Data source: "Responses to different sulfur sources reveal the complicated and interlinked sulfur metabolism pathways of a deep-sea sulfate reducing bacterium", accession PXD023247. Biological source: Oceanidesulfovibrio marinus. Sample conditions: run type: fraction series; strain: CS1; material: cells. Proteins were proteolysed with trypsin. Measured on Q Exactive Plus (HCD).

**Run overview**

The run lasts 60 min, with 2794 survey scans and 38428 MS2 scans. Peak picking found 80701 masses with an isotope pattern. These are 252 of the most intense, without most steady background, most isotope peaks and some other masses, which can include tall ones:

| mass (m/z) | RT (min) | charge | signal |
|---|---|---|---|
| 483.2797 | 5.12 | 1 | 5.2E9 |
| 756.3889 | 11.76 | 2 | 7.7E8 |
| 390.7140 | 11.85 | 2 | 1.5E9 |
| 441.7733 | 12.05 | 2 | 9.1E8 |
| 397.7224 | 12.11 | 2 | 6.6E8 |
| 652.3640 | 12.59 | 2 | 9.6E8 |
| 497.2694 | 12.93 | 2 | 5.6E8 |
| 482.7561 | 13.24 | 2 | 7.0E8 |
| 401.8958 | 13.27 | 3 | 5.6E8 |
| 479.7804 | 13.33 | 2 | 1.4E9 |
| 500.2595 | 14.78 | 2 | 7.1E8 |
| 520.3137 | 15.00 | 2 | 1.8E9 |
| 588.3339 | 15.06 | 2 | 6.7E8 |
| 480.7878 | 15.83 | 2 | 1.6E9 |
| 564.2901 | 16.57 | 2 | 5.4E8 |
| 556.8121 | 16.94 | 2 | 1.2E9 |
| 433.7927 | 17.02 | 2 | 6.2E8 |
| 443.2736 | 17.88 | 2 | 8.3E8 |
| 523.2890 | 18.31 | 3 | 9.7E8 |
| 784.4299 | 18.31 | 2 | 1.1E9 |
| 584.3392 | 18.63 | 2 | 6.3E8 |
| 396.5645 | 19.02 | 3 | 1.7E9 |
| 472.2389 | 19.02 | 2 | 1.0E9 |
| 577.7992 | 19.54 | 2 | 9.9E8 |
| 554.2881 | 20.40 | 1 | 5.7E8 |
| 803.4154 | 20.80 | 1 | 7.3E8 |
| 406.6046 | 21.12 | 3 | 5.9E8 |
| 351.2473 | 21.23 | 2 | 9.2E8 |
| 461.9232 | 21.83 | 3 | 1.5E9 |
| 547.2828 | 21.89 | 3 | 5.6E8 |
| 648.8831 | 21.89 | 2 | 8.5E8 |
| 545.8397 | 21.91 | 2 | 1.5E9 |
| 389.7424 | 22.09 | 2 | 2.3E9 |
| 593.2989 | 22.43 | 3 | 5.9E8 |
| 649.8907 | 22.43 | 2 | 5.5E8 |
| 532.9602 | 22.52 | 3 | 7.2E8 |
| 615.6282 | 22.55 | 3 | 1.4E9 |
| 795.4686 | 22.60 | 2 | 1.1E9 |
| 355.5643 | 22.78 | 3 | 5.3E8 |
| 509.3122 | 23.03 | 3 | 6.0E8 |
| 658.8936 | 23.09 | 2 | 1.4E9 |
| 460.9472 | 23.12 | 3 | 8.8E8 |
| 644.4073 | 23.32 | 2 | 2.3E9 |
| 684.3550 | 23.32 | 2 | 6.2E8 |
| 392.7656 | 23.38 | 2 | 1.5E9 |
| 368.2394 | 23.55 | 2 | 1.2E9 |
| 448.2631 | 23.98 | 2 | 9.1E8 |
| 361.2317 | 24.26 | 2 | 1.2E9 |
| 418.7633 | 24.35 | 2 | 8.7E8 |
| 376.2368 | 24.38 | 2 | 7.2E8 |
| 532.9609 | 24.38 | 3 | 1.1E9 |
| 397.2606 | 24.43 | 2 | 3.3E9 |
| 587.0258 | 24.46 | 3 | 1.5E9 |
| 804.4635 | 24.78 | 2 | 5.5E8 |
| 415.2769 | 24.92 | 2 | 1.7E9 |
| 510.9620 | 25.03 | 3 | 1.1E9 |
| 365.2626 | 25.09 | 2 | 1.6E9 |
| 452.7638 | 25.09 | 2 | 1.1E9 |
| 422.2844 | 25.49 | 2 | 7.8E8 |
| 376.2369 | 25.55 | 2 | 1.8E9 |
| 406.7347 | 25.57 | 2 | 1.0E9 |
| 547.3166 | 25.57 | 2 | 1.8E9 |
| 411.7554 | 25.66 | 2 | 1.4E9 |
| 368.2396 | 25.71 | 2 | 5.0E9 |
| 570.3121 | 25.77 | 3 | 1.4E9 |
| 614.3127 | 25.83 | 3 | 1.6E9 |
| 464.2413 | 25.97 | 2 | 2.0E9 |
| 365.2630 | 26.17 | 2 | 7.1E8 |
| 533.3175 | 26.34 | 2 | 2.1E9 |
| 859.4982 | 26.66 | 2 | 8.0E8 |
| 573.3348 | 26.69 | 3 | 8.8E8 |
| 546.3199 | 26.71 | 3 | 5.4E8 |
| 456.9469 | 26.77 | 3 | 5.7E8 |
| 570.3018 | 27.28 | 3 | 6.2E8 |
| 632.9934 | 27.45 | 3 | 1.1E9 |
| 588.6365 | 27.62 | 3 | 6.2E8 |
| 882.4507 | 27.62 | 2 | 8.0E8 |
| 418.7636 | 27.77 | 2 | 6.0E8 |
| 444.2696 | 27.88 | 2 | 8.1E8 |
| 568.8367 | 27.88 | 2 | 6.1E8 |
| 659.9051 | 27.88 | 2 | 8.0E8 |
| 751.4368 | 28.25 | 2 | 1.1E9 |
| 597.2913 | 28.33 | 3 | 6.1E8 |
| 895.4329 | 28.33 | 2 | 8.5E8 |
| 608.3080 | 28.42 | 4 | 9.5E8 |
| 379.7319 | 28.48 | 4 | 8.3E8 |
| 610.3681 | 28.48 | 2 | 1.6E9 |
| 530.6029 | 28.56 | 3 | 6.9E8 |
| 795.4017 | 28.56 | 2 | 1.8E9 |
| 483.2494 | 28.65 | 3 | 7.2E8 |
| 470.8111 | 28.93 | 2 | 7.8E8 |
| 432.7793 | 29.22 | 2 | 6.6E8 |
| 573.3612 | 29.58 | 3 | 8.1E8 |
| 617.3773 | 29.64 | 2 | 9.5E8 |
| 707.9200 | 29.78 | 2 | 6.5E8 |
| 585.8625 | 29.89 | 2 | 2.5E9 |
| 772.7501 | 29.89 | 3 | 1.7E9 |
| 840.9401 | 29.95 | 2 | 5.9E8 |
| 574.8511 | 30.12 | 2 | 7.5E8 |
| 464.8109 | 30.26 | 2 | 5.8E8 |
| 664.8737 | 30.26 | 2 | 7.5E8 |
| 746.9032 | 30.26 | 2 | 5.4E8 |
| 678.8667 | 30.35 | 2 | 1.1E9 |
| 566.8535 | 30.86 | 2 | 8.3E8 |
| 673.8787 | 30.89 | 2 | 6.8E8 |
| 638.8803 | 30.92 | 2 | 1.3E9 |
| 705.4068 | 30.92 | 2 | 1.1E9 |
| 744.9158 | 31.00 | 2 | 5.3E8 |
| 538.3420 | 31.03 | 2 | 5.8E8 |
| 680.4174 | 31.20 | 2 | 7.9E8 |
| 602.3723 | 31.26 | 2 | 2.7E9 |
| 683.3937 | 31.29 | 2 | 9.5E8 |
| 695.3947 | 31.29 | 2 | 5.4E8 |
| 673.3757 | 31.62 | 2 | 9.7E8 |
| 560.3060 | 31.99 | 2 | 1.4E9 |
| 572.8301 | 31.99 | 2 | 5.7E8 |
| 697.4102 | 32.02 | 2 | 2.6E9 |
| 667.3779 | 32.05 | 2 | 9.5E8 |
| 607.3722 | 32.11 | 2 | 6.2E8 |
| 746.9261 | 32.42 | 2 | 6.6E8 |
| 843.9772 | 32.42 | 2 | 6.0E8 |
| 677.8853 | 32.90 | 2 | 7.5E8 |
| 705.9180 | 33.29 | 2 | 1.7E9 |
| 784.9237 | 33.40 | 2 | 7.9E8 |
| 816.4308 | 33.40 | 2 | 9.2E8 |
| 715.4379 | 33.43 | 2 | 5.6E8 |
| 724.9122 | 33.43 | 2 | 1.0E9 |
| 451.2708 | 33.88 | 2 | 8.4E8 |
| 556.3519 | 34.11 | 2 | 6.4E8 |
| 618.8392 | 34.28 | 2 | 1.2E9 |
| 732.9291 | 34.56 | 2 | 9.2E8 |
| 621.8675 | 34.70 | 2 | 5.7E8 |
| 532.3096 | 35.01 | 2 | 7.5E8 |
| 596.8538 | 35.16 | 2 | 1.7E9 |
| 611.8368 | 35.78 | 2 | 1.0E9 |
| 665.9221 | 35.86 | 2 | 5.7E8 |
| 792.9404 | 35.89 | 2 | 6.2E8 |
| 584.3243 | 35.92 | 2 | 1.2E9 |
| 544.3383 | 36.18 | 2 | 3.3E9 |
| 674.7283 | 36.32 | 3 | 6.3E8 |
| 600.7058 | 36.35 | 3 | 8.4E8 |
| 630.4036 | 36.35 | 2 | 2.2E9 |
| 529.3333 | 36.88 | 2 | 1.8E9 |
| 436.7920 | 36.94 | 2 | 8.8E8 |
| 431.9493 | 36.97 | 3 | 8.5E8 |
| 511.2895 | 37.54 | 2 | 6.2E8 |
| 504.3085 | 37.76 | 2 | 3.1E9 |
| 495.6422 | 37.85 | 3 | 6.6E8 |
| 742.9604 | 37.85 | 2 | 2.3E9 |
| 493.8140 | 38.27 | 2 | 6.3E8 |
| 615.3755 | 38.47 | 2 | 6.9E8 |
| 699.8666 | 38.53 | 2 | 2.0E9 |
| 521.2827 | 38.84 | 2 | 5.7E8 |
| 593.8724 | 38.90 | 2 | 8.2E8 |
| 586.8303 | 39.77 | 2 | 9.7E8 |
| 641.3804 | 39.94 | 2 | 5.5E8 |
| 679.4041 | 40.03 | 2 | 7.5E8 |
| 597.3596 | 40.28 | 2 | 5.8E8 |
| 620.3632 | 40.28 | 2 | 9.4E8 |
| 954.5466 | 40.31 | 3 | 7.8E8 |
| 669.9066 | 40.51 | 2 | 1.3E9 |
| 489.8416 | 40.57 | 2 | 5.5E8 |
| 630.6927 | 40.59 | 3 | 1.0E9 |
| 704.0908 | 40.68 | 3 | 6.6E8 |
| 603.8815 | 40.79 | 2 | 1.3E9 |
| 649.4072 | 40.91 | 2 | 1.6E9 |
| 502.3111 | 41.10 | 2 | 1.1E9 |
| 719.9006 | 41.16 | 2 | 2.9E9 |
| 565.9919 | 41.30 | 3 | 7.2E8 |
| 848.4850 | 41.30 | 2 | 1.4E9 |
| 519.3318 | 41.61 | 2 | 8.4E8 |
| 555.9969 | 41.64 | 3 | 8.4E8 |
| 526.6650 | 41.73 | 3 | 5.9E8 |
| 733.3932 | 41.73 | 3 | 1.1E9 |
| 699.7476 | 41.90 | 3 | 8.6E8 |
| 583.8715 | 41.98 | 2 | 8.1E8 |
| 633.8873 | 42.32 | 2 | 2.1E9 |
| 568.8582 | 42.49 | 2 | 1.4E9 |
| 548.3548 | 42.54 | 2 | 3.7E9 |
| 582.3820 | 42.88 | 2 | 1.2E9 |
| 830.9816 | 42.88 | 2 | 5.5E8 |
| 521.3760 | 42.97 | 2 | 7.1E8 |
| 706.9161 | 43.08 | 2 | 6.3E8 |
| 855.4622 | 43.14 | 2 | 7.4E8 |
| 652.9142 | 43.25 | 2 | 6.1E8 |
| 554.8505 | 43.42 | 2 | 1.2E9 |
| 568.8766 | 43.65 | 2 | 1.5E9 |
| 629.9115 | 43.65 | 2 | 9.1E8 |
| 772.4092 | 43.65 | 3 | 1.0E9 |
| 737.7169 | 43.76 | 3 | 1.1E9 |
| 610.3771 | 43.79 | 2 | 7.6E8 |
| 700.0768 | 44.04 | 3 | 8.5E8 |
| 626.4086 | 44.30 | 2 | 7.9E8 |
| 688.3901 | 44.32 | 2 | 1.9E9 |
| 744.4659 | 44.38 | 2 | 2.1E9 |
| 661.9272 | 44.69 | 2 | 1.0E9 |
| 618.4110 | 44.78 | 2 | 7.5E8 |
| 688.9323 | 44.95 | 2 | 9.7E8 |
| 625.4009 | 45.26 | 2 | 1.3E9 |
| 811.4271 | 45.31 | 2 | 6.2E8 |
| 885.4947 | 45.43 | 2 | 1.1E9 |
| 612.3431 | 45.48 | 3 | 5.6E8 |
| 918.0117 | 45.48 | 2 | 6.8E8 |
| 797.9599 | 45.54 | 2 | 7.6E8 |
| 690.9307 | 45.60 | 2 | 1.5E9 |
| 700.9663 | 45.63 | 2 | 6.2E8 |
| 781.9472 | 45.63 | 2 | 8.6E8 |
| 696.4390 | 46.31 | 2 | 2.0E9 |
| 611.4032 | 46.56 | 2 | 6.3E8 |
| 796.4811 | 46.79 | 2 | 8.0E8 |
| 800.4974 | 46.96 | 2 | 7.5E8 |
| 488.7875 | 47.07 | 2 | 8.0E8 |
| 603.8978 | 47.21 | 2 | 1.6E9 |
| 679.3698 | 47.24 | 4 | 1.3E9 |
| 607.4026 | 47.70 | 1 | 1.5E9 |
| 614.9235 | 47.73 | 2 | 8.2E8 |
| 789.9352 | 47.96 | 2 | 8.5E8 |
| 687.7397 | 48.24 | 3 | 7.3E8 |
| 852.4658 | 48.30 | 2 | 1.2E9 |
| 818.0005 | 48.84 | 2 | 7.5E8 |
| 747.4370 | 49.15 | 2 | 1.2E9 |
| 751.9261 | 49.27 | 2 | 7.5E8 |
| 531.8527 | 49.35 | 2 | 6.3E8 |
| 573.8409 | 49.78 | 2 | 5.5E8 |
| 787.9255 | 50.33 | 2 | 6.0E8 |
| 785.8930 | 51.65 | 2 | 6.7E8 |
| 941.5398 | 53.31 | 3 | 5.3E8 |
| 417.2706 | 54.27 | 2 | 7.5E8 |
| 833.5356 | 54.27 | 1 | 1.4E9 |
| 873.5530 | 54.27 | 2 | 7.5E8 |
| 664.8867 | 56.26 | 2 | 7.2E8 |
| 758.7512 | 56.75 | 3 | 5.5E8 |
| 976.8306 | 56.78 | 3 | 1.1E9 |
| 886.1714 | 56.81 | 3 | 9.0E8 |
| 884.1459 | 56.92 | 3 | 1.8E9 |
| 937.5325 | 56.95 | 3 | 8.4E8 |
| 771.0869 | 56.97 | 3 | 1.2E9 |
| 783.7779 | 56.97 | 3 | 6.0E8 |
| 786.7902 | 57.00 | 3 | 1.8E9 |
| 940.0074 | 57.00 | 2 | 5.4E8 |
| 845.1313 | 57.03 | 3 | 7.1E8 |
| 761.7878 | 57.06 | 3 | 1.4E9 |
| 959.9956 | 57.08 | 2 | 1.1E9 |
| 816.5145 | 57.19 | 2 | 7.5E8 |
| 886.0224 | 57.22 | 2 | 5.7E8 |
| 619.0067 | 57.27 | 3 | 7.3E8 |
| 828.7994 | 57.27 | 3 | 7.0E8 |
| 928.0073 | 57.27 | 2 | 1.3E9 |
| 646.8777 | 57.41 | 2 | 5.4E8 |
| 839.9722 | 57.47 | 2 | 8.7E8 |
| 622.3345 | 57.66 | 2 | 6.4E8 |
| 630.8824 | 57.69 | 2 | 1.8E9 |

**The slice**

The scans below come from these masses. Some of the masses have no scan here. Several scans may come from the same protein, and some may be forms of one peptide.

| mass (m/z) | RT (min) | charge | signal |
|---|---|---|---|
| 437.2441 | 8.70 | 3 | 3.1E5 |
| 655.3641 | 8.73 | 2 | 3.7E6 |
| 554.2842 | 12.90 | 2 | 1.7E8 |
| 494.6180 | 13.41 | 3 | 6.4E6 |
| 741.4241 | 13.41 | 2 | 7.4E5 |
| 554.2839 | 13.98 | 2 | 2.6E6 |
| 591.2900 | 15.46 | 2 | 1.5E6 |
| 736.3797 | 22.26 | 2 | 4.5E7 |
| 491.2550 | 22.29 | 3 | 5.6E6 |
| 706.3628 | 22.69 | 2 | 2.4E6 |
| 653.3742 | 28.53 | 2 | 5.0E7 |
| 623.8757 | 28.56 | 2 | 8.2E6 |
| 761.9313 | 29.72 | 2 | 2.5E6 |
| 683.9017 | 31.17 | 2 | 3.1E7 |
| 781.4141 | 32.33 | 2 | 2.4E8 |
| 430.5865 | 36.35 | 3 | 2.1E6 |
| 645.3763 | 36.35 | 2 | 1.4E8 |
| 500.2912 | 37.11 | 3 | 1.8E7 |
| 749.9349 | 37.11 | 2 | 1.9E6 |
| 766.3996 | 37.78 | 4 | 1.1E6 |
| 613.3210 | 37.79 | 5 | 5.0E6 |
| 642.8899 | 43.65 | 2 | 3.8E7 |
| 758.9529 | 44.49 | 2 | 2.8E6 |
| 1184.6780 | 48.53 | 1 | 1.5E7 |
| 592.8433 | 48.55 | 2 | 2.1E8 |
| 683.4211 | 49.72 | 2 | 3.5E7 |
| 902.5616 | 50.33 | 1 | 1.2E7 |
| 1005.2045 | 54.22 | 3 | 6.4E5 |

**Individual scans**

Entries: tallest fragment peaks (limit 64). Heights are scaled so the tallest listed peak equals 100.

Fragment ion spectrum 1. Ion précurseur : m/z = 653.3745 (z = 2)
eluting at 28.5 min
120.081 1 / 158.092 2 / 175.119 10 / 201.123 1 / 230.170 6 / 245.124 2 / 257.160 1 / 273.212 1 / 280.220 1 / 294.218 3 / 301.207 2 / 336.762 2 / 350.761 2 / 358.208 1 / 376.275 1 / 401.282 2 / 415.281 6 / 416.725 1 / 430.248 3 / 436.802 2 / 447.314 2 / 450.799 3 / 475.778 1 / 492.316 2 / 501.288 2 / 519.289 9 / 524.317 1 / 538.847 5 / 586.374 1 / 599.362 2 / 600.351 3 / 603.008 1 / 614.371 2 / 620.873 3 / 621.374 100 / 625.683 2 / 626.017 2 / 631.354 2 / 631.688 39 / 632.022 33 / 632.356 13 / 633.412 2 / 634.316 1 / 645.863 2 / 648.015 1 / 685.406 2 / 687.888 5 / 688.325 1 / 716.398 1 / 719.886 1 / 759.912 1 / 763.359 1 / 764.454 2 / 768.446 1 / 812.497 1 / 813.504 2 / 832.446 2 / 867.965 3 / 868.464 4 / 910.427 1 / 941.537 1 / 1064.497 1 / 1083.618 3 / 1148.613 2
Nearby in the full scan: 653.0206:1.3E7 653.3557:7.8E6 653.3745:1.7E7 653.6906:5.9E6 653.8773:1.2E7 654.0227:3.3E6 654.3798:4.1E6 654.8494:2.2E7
Peak annotations: 158.092 y1-17, 175.119 y1, 230.170 intact tag, 257.160 y2-17, 273.212 a1, 301.207 b1, 358.208 y3-17, 430.248 b2, 501.288 b3, 586.374 a4, 614.371 b4, 621.374 precursor-64^2+, 685.406 b5, 768.446 b6-64, 812.497 y8-64, 832.446 b6, 941.537 y9-64
Best match: (tmt)-AEAIAM(ox)VTVR (0.90)
Protein: Formate dehydrogenase-N subunit alpha (fdnG, A0ABX6NIA5)
Another precursor seems to contribute: (tmt)-K(tmt)IEAM(ox)FEDGSISR, 3+, precursor 653.02. Ions: 519.289 y5, 634.316 y6, 763.359 y7, 910.427 y8

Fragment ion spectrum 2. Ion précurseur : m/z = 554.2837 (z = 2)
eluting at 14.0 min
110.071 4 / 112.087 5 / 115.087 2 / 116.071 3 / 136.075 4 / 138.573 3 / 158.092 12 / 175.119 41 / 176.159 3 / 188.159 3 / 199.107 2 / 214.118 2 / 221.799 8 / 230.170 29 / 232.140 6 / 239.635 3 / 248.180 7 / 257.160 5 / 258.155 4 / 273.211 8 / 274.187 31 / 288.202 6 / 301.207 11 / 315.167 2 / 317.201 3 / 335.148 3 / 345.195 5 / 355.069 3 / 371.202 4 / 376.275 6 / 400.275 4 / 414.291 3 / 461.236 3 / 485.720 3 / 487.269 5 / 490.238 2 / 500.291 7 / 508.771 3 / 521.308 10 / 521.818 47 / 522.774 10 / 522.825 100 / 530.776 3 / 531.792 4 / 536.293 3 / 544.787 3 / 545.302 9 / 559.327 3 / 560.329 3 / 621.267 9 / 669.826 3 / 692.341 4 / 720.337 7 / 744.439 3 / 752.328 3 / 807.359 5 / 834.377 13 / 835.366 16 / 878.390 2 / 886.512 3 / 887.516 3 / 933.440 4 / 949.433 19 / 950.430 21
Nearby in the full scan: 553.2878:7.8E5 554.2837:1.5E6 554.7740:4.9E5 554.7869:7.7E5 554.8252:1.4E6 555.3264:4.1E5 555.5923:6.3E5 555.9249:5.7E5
Peak annotations: 112.087 immonium R-17, 158.092 y1-17, 175.119 y1, 230.170 intact tag, 257.160 y2-17, 273.211 a1, 274.187 y2, 301.207 b1, 371.202 y3-17, 461.236 b2, 621.267 b3, 692.341 a4, 720.337 b4, 807.359 y6, 834.377 b5, 933.440 b6
Best match: (tmt)-AC(cam)C(cam)VNVR (0.99)
Protein: Formate dehydrogenase-N subunit alpha (fdnG, A0ABX6NIA5)

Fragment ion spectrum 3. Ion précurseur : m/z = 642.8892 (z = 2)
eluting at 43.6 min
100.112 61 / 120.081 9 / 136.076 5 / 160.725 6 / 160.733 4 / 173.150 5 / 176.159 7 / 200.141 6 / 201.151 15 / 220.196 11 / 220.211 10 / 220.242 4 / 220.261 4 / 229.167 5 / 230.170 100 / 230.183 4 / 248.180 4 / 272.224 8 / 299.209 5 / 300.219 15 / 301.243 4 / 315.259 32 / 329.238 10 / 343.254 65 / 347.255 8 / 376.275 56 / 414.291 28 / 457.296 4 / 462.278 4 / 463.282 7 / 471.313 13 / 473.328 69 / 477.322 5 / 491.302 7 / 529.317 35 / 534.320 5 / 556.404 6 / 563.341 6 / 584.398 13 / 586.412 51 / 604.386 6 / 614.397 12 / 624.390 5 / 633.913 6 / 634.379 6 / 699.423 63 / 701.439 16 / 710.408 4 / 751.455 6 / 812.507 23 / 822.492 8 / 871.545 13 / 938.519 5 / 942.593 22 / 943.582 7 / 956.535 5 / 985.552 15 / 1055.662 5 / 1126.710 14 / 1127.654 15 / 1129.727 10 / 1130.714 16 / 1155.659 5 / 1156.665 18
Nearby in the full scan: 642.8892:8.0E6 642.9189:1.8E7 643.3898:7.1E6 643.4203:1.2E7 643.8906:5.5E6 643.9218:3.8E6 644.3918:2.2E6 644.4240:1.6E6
Peak annotations: 120.081 immonium F, 230.170 intact tag, 315.259 a1, 343.254 b1, 376.275 y1, 457.296 b2, 477.322 y2, 624.390 y3, 634.379 precursor-17^2+
Best match: (tmt)-INGFFTK(tmt) (0.98)
Protein: Formate dehydrogenase-N subunit alpha (fdnG, A0ABX6NIA5)
Another precursor seems to contribute: (tmt)-IAGIDLPK(tmt), 2+, precursor 642.92. Ions: 414.291 b2, 471.313 b3, 473.328 y2, 584.398 b4, 586.412 y3, 699.423 b5, 701.439 y4, 812.507 b6, 871.545 y6

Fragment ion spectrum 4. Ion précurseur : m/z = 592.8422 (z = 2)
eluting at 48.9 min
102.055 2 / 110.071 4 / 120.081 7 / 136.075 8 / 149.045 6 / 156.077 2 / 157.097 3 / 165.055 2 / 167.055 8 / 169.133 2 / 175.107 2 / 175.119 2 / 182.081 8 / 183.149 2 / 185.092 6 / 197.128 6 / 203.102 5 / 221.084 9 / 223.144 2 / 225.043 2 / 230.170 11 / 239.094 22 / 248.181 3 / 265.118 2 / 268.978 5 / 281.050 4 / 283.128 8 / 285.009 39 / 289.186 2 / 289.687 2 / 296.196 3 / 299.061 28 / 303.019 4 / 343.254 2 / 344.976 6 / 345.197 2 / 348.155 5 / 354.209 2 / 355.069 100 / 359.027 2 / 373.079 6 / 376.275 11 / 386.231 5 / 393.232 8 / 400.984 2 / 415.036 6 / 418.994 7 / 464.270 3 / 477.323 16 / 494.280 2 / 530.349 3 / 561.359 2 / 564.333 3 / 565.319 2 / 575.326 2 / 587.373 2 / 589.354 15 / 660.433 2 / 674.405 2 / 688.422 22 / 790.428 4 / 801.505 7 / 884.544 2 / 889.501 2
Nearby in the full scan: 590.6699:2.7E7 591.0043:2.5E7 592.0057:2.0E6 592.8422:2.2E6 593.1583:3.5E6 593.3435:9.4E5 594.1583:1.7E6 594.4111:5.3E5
Peak annotations: 136.075 immonium Y, 182.081 y1, 230.170 intact tag, 265.118 y2-18, 283.128 y2, 393.232 b1, 561.359 a3, 589.354 b3, 688.422 b4, 801.505 b5, 884.544 b6-18
Best match: (tmt)-YPVVLTTY (0.99)
Protein: Formate dehydrogenase-N subunit alpha (fdnG, A0ABX6NIA5)

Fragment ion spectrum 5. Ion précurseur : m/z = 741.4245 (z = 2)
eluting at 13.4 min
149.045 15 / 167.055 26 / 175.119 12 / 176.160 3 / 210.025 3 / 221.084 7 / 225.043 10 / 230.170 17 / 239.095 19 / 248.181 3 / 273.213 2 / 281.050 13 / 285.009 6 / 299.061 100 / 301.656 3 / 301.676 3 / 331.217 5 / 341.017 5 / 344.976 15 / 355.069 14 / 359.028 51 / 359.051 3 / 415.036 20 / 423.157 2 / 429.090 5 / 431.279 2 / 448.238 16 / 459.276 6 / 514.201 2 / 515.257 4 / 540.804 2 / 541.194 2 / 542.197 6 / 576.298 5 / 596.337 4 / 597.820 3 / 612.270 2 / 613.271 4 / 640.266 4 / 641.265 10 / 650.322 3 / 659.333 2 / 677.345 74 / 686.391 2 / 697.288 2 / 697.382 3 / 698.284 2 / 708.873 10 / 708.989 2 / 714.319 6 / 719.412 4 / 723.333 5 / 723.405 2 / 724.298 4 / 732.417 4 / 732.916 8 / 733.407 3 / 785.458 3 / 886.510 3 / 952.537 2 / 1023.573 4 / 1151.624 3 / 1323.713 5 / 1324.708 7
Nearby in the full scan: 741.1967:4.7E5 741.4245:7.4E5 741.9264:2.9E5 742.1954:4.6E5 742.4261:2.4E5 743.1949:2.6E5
Peak annotations: 175.119 y1, 230.170 intact tag, 331.217 b1, 431.279 a2, 459.276 b2, 540.804 b8^2+, 596.337 b3, 597.820 b9^2+, 686.391 y6, 697.382 b4, 732.417 precursor-18^2+, 732.916 precursor-17^2+, 785.458 y7, 886.510 y8, 952.537 b7, 1023.573 y9, 1151.624 y10
Best match: (tmt)-TQHTVGVQNIR (0.90)
Protein: Formate dehydrogenase-N subunit alpha (fdnG, A0ABX6NIA5)

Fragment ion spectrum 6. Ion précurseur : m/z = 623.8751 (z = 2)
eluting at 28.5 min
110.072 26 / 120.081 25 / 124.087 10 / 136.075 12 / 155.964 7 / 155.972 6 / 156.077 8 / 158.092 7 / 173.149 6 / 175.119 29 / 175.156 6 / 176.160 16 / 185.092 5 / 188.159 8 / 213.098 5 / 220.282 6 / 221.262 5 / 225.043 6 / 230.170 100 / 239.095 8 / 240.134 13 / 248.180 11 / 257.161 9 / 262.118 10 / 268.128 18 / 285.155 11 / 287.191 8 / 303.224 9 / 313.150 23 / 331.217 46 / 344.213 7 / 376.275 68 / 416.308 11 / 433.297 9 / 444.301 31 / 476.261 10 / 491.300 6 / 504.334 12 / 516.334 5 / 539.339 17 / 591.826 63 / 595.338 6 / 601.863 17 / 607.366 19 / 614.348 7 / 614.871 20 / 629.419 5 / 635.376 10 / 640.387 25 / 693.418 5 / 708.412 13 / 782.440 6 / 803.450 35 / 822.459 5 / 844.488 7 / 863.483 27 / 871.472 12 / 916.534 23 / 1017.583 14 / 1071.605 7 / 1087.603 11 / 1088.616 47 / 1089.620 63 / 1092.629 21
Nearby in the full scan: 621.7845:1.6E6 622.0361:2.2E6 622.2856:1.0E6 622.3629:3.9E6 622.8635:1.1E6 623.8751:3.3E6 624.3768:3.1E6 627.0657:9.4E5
Peak annotations: nothing assigned
Best match: no reliable match

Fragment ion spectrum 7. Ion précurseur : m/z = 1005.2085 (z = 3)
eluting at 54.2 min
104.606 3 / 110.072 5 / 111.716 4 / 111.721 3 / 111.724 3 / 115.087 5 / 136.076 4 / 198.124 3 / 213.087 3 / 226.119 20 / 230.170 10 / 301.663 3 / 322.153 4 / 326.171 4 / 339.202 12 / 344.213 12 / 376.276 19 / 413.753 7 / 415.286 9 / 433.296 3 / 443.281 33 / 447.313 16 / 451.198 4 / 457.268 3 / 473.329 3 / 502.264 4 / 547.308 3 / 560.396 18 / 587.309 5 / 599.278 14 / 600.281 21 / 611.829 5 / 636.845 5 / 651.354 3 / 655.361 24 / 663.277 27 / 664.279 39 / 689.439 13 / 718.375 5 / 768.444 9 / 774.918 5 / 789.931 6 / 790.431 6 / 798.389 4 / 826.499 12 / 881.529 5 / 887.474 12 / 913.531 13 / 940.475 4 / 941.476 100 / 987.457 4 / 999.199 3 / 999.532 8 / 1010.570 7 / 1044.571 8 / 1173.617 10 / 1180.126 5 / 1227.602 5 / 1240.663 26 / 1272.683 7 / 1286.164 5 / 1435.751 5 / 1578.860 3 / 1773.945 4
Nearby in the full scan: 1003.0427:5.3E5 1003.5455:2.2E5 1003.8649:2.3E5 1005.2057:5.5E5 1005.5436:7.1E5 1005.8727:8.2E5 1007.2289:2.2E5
Peak annotations: 110.072 immonium H, 136.076 immonium Y, 198.124 PQ-28 internal, 213.087 PN(deam) internal, 226.119 PQ internal, 230.170 intact tag, 326.171 PN(deam)L internal, 339.202 PQL internal, 344.213 b1, 376.276 y1, 413.753 y5^2+, 415.286 a2, 443.281 b2, 447.313 y2, 457.268 y6^2+, 502.264 PQLY internal, 560.396 y3, 587.309 y8^2+, 636.845 y9^2+, 655.361 b4, 689.439 y4, 718.375 y10^2+, 768.444 b5, 774.918 y11^2+, 826.499 y5, 881.529 b6, 887.474 y13^2+, 913.531 y6, 999.199 precursor-18^3+, 999.532 precursor-17^3+, 1010.570 b7, 1044.571 y7, 1173.617 y8, 1180.126 y18^2+, 1227.602 b19^2+, 1240.663 b9, 1272.683 y9, 1286.164 y20^2+, 1435.751 y10, 1578.860 b12, 1773.945 y13
Best match: (tmt)-NVPN(deam)LLETEPQLYVEMSHELAK(tmt) (0.98)
Protein: Formate dehydrogenase-N subunit alpha (fdnG, A0ABX6NIA5)

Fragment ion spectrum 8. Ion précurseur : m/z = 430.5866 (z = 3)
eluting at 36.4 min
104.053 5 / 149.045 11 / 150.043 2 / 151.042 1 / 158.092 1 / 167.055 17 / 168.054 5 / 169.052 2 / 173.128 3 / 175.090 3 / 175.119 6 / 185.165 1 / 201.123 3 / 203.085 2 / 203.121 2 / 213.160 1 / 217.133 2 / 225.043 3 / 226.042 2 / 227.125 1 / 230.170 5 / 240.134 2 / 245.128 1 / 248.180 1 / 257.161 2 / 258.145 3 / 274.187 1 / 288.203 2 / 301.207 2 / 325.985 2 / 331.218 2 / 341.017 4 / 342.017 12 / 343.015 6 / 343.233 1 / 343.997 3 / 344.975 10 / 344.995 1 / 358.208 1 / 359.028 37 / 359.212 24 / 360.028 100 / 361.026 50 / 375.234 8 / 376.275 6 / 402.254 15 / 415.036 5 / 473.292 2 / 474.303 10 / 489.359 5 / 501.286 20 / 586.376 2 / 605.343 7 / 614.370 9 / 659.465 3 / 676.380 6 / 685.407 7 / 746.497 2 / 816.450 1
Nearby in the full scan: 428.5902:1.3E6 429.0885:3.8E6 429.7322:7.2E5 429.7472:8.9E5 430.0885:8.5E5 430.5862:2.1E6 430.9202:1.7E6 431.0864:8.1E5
Relative to scan 1, this peptide measures about 16.00 Da lighter. Shared peaks include that scan's b1, b3, b4, b5 and y1. Shifted by that mass: scan 1's b6 to 816.450.
Peak annotations: 104.053 immonium M, 158.092 y1-17, 175.119 y1, 230.170 intact tag, 257.161 y2-17, 274.187 y2, 301.207 b1, 358.208 y3-17, 375.234 y3, 402.254 a2, 473.292 a3, 474.303 y4, 501.286 b3, 586.376 a4, 605.343 y5, 614.370 b4, 676.380 y6, 685.407 b5, 816.450 b6
Best match: (tmt)-AEAIAMVTVR (0.99)
Protein: Formate dehydrogenase-N subunit alpha (fdnG, A0ABX6NIA5)

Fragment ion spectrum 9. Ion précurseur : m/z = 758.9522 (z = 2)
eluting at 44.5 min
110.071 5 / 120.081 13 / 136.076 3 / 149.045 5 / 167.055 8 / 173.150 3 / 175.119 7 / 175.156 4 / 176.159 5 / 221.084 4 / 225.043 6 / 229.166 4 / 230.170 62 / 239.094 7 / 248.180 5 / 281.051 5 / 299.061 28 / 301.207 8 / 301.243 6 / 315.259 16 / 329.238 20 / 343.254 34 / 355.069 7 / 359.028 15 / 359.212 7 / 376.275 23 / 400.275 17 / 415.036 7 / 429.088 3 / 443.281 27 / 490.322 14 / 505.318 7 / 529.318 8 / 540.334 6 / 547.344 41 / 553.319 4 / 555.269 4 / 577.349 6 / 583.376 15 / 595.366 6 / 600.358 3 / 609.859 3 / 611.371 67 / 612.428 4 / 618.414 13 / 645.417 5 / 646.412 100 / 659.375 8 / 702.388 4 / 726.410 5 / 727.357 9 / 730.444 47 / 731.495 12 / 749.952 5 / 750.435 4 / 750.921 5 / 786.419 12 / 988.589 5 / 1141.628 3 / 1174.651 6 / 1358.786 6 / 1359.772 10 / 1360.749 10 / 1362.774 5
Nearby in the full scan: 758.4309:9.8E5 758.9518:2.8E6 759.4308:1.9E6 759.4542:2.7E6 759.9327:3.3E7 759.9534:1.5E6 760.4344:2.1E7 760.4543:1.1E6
Peak annotations: 230.170 intact tag, 315.259 a1, 343.254 b1, 376.275 y1, 400.275 b2, 505.318 y2, 529.318 b3, 600.358 b4, 749.952 precursor-18^2+, 750.435 precursor-17^2+, 786.419 b6, 988.589 y7, 1141.628 b9, 1174.651 y9
Best match: (tmt)-IGEAADLLEK(tmt) (0.99)
Protein: Uncharacterized protein (DQK91_06125, A0A6P1ZI37)

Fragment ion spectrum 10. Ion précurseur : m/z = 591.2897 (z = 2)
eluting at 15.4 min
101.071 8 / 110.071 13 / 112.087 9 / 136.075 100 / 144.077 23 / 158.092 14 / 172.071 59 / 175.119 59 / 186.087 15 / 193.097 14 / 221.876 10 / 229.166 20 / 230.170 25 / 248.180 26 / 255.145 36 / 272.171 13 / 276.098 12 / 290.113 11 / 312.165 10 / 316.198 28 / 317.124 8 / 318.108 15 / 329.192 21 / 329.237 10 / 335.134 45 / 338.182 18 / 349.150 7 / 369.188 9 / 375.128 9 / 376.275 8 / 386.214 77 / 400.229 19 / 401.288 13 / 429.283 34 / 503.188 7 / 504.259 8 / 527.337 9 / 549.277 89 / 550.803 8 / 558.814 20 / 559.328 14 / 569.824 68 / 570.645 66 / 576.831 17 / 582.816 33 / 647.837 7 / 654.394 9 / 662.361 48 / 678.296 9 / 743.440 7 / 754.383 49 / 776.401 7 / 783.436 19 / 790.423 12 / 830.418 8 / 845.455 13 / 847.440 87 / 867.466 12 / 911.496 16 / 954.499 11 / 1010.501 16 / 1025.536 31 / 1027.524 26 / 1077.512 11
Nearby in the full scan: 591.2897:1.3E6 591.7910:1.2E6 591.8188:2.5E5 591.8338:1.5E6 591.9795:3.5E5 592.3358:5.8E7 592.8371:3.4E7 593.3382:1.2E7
Peak annotations: 101.071 immonium Q, 112.087 immonium R-17, 136.075 immonium Y, 144.077 a2, 158.092 y1-17, 172.071 b2, 175.119 y1, 186.087 GQ internal, 312.165 y3-17, 317.124 b3-18, 318.108 b3-17, 329.192 y3, 335.134 b3, 349.150 YGQ internal, 369.188 y4-17, 375.128 b4-17, 386.214 y4, 503.188 b5-17, 549.277 y5, 662.361 y6, 790.423 y7, 830.418 y8-17, 847.440 y8, 1010.501 y9
Best match: NGYGQIYGPGR (0.99)
Protein: Formate dehydrogenase-N subunit alpha (fdnG, A0ABX6NIA5)

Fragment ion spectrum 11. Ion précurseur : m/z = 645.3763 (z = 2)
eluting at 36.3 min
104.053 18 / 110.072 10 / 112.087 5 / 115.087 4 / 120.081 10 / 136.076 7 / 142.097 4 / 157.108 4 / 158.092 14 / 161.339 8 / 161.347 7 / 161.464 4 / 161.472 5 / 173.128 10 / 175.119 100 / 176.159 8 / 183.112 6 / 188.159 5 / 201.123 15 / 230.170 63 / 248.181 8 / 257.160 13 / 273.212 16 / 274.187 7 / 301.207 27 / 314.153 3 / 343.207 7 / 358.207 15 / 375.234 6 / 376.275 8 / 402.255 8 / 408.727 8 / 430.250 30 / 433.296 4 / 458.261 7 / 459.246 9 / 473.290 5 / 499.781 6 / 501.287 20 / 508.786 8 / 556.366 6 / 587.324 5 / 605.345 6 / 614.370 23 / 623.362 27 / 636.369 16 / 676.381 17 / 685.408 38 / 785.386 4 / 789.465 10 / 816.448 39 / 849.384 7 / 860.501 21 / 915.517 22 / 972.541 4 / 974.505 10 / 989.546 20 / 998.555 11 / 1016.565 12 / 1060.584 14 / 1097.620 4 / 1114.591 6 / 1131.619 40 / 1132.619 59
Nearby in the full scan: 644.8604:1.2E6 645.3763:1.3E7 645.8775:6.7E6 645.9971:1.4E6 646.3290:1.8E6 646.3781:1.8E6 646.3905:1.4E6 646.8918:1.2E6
The same neutral mass as scan 8, at another charge and at about the same time. Shared peaks include that scan's b4, b5, b6, y1, y2, y3, y5 and y6.
Peak annotations: 104.053 immonium M, 112.087 immonium R-17, 157.108 y1-18, 158.092 y1-17, 173.128 VT-28 internal, 175.119 y1, 183.112 VT-18 internal, 201.123 VT internal, 230.170 intact tag, 257.160 y2-17, 273.212 a1, 274.187 y2, 301.207 b1, 358.207 y3-17, 375.234 y3, 402.255 a2, 430.250 b2, 473.290 a3, 501.287 b3, 605.345 y5, 614.370 b4, 636.369 precursor-18^2+, 676.381 y6, 685.408 b5, 789.465 y7, 816.448 b6, 860.501 y8, 915.517 b7, 989.546 y9, 998.555 b8-18, 1016.565 b8, 1097.620 b9-18
Best match: (tmt)-AEAIAMVTVR (0.99)
Protein: Formate dehydrogenase-N subunit alpha (fdnG, A0ABX6NIA5)

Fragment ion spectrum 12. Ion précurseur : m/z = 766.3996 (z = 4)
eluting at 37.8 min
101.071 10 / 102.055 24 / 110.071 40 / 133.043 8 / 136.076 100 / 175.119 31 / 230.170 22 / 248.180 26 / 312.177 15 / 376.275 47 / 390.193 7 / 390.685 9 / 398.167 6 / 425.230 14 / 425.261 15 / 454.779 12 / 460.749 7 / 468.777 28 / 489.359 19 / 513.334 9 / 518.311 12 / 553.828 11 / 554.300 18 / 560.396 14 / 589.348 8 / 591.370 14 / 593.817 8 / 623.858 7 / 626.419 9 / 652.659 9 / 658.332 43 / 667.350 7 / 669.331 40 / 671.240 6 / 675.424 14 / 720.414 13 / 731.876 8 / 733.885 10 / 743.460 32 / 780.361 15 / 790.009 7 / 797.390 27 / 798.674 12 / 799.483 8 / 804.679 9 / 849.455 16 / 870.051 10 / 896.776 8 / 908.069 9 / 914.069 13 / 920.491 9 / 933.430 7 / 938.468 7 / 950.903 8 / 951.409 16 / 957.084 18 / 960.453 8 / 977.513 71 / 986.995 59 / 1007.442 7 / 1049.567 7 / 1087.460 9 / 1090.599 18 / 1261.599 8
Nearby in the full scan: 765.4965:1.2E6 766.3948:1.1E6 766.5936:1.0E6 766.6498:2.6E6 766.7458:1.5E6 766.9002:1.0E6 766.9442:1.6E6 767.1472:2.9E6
Peak annotations: 102.055 immonium E, 110.071 immonium H, 230.170 intact tag, 376.275 y1, 398.167 PGEN internal, 513.334 y2, 591.370 b3, 593.817 y8^2+, 626.419 y3, 658.332 y15^3+, 667.350 y9^2+, 720.414 b4, 731.876 y10^2+, 849.455 b5, 920.491 b6, 938.468 y14^2+, 977.513 b7, 986.995 y15^2+, 1049.567 y7, 1090.599 b8
Best match: (tmt)-TFIEEAGIPGENLEFHGHNDLHK(tmt) (0.99)
Protein: Histone-lysine N-methyltransferase (E8L03_14670, A0ABX6NHI6)

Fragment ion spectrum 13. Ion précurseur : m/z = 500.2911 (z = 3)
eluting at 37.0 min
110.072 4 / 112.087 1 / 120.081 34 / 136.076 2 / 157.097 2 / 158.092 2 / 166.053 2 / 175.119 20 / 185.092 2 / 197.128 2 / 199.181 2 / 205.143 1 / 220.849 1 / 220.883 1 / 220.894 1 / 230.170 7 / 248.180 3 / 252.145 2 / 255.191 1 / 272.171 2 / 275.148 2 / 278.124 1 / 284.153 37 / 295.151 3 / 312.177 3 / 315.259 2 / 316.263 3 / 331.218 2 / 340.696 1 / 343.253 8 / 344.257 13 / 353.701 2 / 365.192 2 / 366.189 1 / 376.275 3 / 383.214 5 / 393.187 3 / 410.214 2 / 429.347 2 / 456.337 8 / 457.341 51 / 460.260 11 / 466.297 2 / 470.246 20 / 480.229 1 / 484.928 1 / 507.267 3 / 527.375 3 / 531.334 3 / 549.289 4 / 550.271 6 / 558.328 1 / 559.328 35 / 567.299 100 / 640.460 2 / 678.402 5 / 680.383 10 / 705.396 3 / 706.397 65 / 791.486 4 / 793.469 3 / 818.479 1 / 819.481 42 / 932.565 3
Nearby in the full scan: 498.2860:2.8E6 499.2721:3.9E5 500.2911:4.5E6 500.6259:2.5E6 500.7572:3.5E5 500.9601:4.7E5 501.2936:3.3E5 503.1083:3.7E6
Peak annotations: 110.072 immonium H, 112.087 immonium R-17, 120.081 immonium F, 157.097 PS-28 internal, 158.092 y1-17, 175.119 y1, 185.092 PS internal, 230.170 intact tag, 275.148 y5-18^2+, 284.153 y5^2+, 295.151 y2-17, 312.177 y2, 331.218 b1, 340.696 y6^2+, 366.189 y3-17, 383.214 y3, 393.187 PSAH internal, 460.260 b2, 470.246 y4, 531.334 a3, 549.289 y5-18, 550.271 y5-17, 559.328 b3, 567.299 y5, 678.402 a4, 680.383 y6, 706.397 b4, 791.486 a5, 793.469 y7, 819.481 b5, 932.565 b6
Best match: (tmt)-TEVFLLPSAHR (0.99)
Protein: Formate dehydrogenase-N subunit alpha (fdnG, A0ABX6NIA5)

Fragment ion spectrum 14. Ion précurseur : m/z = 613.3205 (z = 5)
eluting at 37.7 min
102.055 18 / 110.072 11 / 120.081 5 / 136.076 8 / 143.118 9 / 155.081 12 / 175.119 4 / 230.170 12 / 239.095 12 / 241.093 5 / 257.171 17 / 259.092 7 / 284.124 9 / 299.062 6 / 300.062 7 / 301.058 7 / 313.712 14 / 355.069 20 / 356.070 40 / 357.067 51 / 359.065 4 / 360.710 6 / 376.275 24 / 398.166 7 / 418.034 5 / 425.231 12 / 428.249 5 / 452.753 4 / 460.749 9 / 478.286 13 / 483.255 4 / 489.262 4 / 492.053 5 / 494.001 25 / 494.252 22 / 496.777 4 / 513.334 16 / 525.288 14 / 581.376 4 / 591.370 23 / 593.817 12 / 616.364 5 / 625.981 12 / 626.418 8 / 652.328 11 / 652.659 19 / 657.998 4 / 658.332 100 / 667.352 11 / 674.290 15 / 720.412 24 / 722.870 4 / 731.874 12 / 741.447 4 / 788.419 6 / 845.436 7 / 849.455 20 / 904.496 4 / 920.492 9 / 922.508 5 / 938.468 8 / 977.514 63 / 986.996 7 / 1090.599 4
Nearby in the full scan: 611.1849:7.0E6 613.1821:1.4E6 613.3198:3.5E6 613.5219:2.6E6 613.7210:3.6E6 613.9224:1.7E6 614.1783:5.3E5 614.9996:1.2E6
Same neutral mass as scan 12, in a different charge state and at about the same time. Recurring here: that scan's y2, y3, y8^2+, y9^2+, y10^2+, y14^2+, y15^2+ and y15^3+.
Peak annotations: 102.055 immonium E, 110.072 immonium H, 120.081 immonium F, 155.081 PG internal, 230.170 intact tag, 257.171 y2^2+, 259.092 EE internal, 284.124 PGE internal, 313.712 y3^2+, 376.275 y1, 398.166 PGEN internal, 428.249 y5^2+, 478.286 b2, 496.777 y6^2+, 513.334 y2, 525.288 y7^2+, 591.370 b3, 593.817 y8^2+, 625.981 y14^3+, 626.418 y3, 658.332 y15^3+, 667.352 y9^2+, 720.412 b4, 722.870 y10-18^2+, 731.874 y10^2+, 741.447 y4, 788.419 y11^2+, 845.436 y12^2+, 849.455 b5, 920.492 b6, 938.468 y14^2+, 977.514 b7, 986.996 y15^2+, 1090.599 b8
Best match: (tmt)-TFIEEAGIPGENLEFHGHNDLHK(tmt) (0.99)
Protein: Histone-lysine N-methyltransferase (E8L03_14670, A0ABX6NHI6)

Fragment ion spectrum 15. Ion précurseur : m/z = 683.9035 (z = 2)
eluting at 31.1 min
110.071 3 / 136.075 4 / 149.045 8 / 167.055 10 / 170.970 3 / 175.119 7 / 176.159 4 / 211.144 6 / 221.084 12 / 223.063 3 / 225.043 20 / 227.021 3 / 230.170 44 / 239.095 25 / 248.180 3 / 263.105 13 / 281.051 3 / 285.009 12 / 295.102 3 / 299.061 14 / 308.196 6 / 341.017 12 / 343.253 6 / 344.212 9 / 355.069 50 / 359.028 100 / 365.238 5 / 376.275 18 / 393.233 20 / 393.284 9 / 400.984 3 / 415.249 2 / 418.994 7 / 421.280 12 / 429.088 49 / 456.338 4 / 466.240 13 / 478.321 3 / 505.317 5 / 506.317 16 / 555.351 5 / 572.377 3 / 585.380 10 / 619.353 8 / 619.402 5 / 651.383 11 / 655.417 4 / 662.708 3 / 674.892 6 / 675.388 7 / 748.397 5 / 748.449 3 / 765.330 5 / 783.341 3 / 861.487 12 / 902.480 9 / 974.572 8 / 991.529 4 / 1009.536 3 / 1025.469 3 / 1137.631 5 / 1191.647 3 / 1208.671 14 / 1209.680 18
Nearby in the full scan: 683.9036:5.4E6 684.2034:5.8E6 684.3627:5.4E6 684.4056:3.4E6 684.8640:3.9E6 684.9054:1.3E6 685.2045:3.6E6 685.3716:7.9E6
Peak annotations: 136.075 immonium Y, 230.170 intact tag, 365.238 a1, 376.275 y1, 393.233 b1, 478.321 a2, 505.317 y2, 506.317 b2, 619.402 b3, 674.892 precursor-18^2+, 675.388 precursor-17^2+, 748.397 y4, 748.449 b4, 861.487 y5, 974.572 y6, 991.529 b6
Best match: (tmt)-YILENEK(tmt) (0.99)
Protein: Formate dehydrogenase-N subunit alpha (fdnG, A0ABX6NIA5)

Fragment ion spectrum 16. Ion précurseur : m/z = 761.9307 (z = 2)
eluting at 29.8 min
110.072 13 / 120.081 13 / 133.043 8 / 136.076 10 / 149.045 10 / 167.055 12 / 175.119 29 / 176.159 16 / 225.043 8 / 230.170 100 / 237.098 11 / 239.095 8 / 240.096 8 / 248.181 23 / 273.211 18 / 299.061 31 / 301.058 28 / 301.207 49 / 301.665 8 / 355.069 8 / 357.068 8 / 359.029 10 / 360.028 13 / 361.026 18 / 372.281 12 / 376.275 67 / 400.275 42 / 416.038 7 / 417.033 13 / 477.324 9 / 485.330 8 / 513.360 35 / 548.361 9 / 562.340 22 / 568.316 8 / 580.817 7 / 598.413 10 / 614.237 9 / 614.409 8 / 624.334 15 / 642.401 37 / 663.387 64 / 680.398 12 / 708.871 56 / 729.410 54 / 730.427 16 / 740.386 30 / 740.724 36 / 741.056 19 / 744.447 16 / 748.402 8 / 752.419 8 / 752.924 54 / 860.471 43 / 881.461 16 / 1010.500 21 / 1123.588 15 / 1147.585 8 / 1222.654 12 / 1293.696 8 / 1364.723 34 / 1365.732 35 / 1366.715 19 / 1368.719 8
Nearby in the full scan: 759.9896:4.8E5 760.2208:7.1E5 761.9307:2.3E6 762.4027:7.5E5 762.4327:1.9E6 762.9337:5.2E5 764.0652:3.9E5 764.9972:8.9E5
Peak annotations: 230.170 intact tag, 273.211 a1, 301.207 b1, 372.281 a2, 376.275 y1, 400.275 b2, 513.360 b3, 562.340 y3, 614.409 a4, 642.401 b4, 663.387 y4, 752.924 precursor-18^2+, 860.471 b5, 881.461 y5, 1010.500 y6, 1123.588 y7, 1147.585 b8, 1222.654 y8
Best match: (tmt)-AVIEW(diox)TGEK(tmt) (0.90)
Protein: Formate dehydrogenase-N subunit alpha (fdnG, A0ABX6NIA5)

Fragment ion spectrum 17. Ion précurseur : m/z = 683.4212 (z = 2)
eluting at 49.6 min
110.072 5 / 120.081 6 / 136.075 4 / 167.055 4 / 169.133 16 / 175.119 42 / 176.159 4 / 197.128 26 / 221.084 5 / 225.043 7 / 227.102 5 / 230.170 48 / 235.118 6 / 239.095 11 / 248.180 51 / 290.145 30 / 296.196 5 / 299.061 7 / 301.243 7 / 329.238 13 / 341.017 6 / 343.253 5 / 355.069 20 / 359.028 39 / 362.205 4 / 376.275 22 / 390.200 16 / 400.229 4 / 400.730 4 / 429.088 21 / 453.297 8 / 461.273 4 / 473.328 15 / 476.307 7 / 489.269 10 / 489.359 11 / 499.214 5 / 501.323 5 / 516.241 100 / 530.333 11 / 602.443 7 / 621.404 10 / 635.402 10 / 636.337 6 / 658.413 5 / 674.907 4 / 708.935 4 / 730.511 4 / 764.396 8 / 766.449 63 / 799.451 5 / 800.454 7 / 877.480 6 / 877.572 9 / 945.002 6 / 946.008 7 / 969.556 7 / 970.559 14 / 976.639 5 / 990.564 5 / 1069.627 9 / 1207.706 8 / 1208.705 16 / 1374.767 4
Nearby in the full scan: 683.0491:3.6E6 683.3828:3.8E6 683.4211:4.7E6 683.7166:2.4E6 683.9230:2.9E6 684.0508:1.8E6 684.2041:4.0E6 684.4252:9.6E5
Peak annotations: 120.081 immonium F, 230.170 intact tag, 362.205 a1, 376.275 y1, 390.200 b1, 461.273 a2, 489.269 b2, 489.359 y2, 602.443 y3, 636.337 b3, 674.907 precursor-17^2+, 764.396 b4, 877.480 b5, 877.572 y5, 976.639 y6, 990.564 b6
Best match: (tmt)-C(cam)VFQLLK(tmt) (0.99)
Protein: Formate dehydrogenase-N subunit alpha (fdnG, A0ABX6NIA5)

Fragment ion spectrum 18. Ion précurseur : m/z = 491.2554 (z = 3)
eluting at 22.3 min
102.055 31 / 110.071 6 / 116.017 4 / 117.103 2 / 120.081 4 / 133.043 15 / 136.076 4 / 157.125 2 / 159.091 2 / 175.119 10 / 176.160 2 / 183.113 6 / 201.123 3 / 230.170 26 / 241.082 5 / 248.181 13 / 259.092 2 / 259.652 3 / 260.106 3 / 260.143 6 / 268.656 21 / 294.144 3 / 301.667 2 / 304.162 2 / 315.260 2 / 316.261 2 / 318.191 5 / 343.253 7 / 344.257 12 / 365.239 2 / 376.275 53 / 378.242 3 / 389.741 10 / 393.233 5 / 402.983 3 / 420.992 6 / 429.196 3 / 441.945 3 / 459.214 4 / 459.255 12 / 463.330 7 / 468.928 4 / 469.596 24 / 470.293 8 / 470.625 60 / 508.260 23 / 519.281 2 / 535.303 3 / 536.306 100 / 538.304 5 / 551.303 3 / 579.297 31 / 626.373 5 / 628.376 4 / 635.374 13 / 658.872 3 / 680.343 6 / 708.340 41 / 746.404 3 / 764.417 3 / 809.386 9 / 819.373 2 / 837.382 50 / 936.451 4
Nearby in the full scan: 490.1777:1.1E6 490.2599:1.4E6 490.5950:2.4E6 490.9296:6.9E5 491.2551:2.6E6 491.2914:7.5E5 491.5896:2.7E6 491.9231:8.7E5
Peak annotations: 102.055 immonium E, 133.043 immonium C(cam), 136.076 immonium Y, 230.170 intact tag, 241.082 EE-18 internal, 259.092 EE internal, 260.106 VC(cam) internal, 260.143 y2-17^2+, 268.656 y2^2+, 318.191 y3^2+, 365.239 a1, 376.275 y1, 393.233 b1, 429.196 AEEV internal, 508.260 b2, 519.281 y2-17, 536.306 y2, 551.303 a3, 579.297 b3, 635.374 y3, 680.343 a4, 708.340 b4, 746.404 y4-18, 764.417 y4, 809.386 a5, 819.373 b5-18, 837.382 b5, 936.451 b6
Best match: (tmt)-YDAEEVC(cam)K(tmt) (0.99)
Protein: Formate dehydrogenase-N subunit alpha (fdnG, A0ABX6NIA5)

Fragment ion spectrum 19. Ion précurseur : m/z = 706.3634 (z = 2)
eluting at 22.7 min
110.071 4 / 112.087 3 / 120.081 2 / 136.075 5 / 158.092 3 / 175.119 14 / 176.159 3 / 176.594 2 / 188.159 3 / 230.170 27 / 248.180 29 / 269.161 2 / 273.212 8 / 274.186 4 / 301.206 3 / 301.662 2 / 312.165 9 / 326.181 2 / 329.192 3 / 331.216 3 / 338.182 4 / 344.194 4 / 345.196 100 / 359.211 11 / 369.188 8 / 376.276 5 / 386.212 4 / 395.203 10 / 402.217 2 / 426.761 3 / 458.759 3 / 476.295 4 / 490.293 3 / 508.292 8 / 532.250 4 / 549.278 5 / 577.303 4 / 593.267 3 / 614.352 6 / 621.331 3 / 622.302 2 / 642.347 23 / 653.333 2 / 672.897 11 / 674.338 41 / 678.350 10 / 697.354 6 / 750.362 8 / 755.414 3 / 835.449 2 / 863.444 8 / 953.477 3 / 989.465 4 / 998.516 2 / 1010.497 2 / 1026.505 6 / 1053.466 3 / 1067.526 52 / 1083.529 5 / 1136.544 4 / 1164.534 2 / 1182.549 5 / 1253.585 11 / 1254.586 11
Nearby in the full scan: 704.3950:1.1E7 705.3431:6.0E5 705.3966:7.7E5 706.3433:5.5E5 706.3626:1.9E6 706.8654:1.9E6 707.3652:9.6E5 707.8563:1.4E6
Compared with scan 10, the neutral mass is about 230.15 Da heavier. The peaks in common include scan 10's y1, y3, y4, y5 and y9. Shifted by that mass: scan 10's b2 to 402.217.
Peak annotations: 112.087 immonium R-17, 136.075 immonium Y, 158.092 y1-17, 175.119 y1, 230.170 intact tag, 312.165 y3-17, 329.192 y3, 345.196 b1, 369.188 y4-17, 386.212 y4, 402.217 b2, 532.250 y5-17, 549.278 y5, 622.302 b4, 697.354 precursor-18^2+, 750.362 b5, 835.449 a6, 863.444 b6, 998.516 a7, 1010.497 y9, 1026.505 b7, 1067.526 y10, 1083.529 b8
Best match: (tmt)-N(deam)GYGQIYGPGR (0.99)
Protein: Formate dehydrogenase-N subunit alpha (fdnG, A0ABX6NIA5)

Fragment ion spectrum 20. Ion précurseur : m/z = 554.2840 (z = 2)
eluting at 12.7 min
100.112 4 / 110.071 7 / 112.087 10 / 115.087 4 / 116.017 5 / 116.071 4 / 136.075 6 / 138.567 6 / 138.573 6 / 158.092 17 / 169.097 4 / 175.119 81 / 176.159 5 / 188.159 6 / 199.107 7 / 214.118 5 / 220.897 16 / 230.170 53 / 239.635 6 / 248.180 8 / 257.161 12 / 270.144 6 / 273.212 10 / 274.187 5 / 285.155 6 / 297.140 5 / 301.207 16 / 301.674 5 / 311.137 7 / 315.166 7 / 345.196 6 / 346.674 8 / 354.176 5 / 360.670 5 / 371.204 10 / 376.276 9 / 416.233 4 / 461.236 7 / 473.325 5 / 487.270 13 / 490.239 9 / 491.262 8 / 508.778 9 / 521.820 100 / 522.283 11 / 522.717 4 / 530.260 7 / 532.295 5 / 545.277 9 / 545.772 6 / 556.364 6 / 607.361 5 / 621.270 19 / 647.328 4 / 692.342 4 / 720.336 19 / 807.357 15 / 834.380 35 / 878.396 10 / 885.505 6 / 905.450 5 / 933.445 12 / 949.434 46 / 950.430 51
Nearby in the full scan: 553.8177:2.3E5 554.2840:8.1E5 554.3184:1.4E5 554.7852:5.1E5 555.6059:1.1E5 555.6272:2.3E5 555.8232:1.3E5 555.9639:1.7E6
Same precursor as scan 2. Shared peaks include that scan's b2, b3, b4, b5, b6, y1, y2 and y6.
Peak annotations: 112.087 immonium R-17, 158.092 y1-17, 175.119 y1, 230.170 intact tag, 257.161 y2-17, 273.212 a1, 274.187 y2, 301.207 b1, 371.204 y3-17, 461.236 b2, 545.277 precursor-18^2+, 545.772 precursor-17^2+, 621.270 b3, 647.328 y5, 692.342 a4, 720.336 b4, 807.357 y6, 834.380 b5, 905.450 a6, 933.445 b6
Best match: (tmt)-AC(cam)C(cam)VNVR (0.99)
Protein: Formate dehydrogenase-N subunit alpha (fdnG, A0ABX6NIA5)

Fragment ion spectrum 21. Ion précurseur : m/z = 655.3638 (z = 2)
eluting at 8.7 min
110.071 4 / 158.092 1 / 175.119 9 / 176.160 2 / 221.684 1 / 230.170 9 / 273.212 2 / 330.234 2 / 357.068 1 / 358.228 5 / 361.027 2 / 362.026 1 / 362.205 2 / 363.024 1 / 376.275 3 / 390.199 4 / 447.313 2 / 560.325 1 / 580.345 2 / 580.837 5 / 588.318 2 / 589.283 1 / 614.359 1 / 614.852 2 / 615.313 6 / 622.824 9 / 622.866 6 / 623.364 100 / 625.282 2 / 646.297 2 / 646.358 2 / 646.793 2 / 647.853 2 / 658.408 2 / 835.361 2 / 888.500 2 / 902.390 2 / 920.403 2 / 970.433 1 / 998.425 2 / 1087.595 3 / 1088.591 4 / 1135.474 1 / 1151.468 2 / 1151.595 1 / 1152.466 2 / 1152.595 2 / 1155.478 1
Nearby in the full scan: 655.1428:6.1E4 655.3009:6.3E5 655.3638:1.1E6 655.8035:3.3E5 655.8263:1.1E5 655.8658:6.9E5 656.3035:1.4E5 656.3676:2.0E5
Peak annotations: 230.170 intact tag, 330.234 a1, 358.228 b1, 376.275 y1, 447.313 y2, 560.325 a3, 588.318 b3, 623.364 precursor-64^2+, 646.358 precursor-18^2+, 658.408 y4-64, 888.500 y6-64
Best match: (tmt)-QTEM(ox)QAK(tmt) (0.90)
Protein: Formate dehydrogenase-N subunit alpha (fdnG, A0ABX6NIA5)

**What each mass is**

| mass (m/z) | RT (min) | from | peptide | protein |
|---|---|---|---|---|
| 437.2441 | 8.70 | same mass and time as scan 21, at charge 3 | (tmt)-QTEM(ox)QAK(tmt) | fdnG |
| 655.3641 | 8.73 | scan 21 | (tmt)-QTEM(ox)QAK(tmt) | fdnG |
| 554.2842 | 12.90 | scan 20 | (tmt)-AC(cam)C(cam)VNVR | fdnG |
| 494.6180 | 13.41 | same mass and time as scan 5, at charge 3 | (tmt)-TQHTVGVQNIR | fdnG |
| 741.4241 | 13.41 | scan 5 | (tmt)-TQHTVGVQNIR | fdnG |
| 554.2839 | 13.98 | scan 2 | (tmt)-AC(cam)C(cam)VNVR | fdnG |
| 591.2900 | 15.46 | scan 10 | NGYGQIYGPGR | fdnG |
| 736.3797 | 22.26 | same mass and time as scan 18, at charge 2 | (tmt)-YDAEEVC(cam)K(tmt) | fdnG |
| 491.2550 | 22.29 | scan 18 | (tmt)-YDAEEVC(cam)K(tmt) | fdnG |
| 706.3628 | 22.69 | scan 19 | (tmt)-N(deam)GYGQIYGPGR | fdnG |
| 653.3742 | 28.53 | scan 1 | (tmt)-AEAIAM(ox)VTVR | fdnG |
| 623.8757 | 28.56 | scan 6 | unknown | - |
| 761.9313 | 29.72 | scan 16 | (tmt)-AVIEW(diox)TGEK(tmt) | fdnG |
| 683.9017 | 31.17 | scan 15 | (tmt)-YILENEK(tmt) | fdnG |
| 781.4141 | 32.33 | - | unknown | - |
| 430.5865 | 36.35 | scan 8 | (tmt)-AEAIAMVTVR | fdnG |
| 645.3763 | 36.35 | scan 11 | (tmt)-AEAIAMVTVR | fdnG |
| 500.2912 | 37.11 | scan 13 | (tmt)-TEVFLLPSAHR | fdnG |
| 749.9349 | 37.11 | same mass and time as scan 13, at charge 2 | (tmt)-TEVFLLPSAHR | fdnG |
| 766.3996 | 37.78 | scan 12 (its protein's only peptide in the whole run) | (tmt)-TFIEEAGIPGENLEFHGHNDLHK(tmt) | Histone-lysine N-methyltransferase (A0ABX6NHI6) (rests on one peptide) |
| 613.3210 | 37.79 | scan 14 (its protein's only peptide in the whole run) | (tmt)-TFIEEAGIPGENLEFHGHNDLHK(tmt) | Histone-lysine N-methyltransferase (A0ABX6NHI6) (rests on one peptide) |
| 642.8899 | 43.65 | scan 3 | (tmt)-INGFFTK(tmt) | fdnG |
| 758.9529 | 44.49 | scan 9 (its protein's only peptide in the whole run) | (tmt)-IGEAADLLEK(tmt) | Uncharacterized protein (A0A6P1ZI37) (rests on one peptide) |
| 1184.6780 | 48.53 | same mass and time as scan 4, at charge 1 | (tmt)-YPVVLTTY | fdnG |
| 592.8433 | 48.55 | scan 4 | (tmt)-YPVVLTTY | fdnG |
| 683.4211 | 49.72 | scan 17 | (tmt)-C(cam)VFQLLK(tmt) | fdnG |
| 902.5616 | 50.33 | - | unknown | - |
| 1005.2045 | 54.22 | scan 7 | (tmt)-NVPN(deam)LLETEPQLYVEMSHELAK(tmt) | fdnG |

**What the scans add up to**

- Scans 1, 2, 3, 4, 5, 7, 8, 10, 11, 13, 15, 16, 17, 18, 19, 20 and 21: 13 peptides of Formate dehydrogenase-N subunit alpha (fdnG, A0ABX6NIA5). These scans cover residues 282-288, 351-357, 405-415, 599-609, 674-681, 683-689, 742-748, 784-792, 819-829, 877-884, 898-919, 938-947 and 997-1003 of its 1012 residues.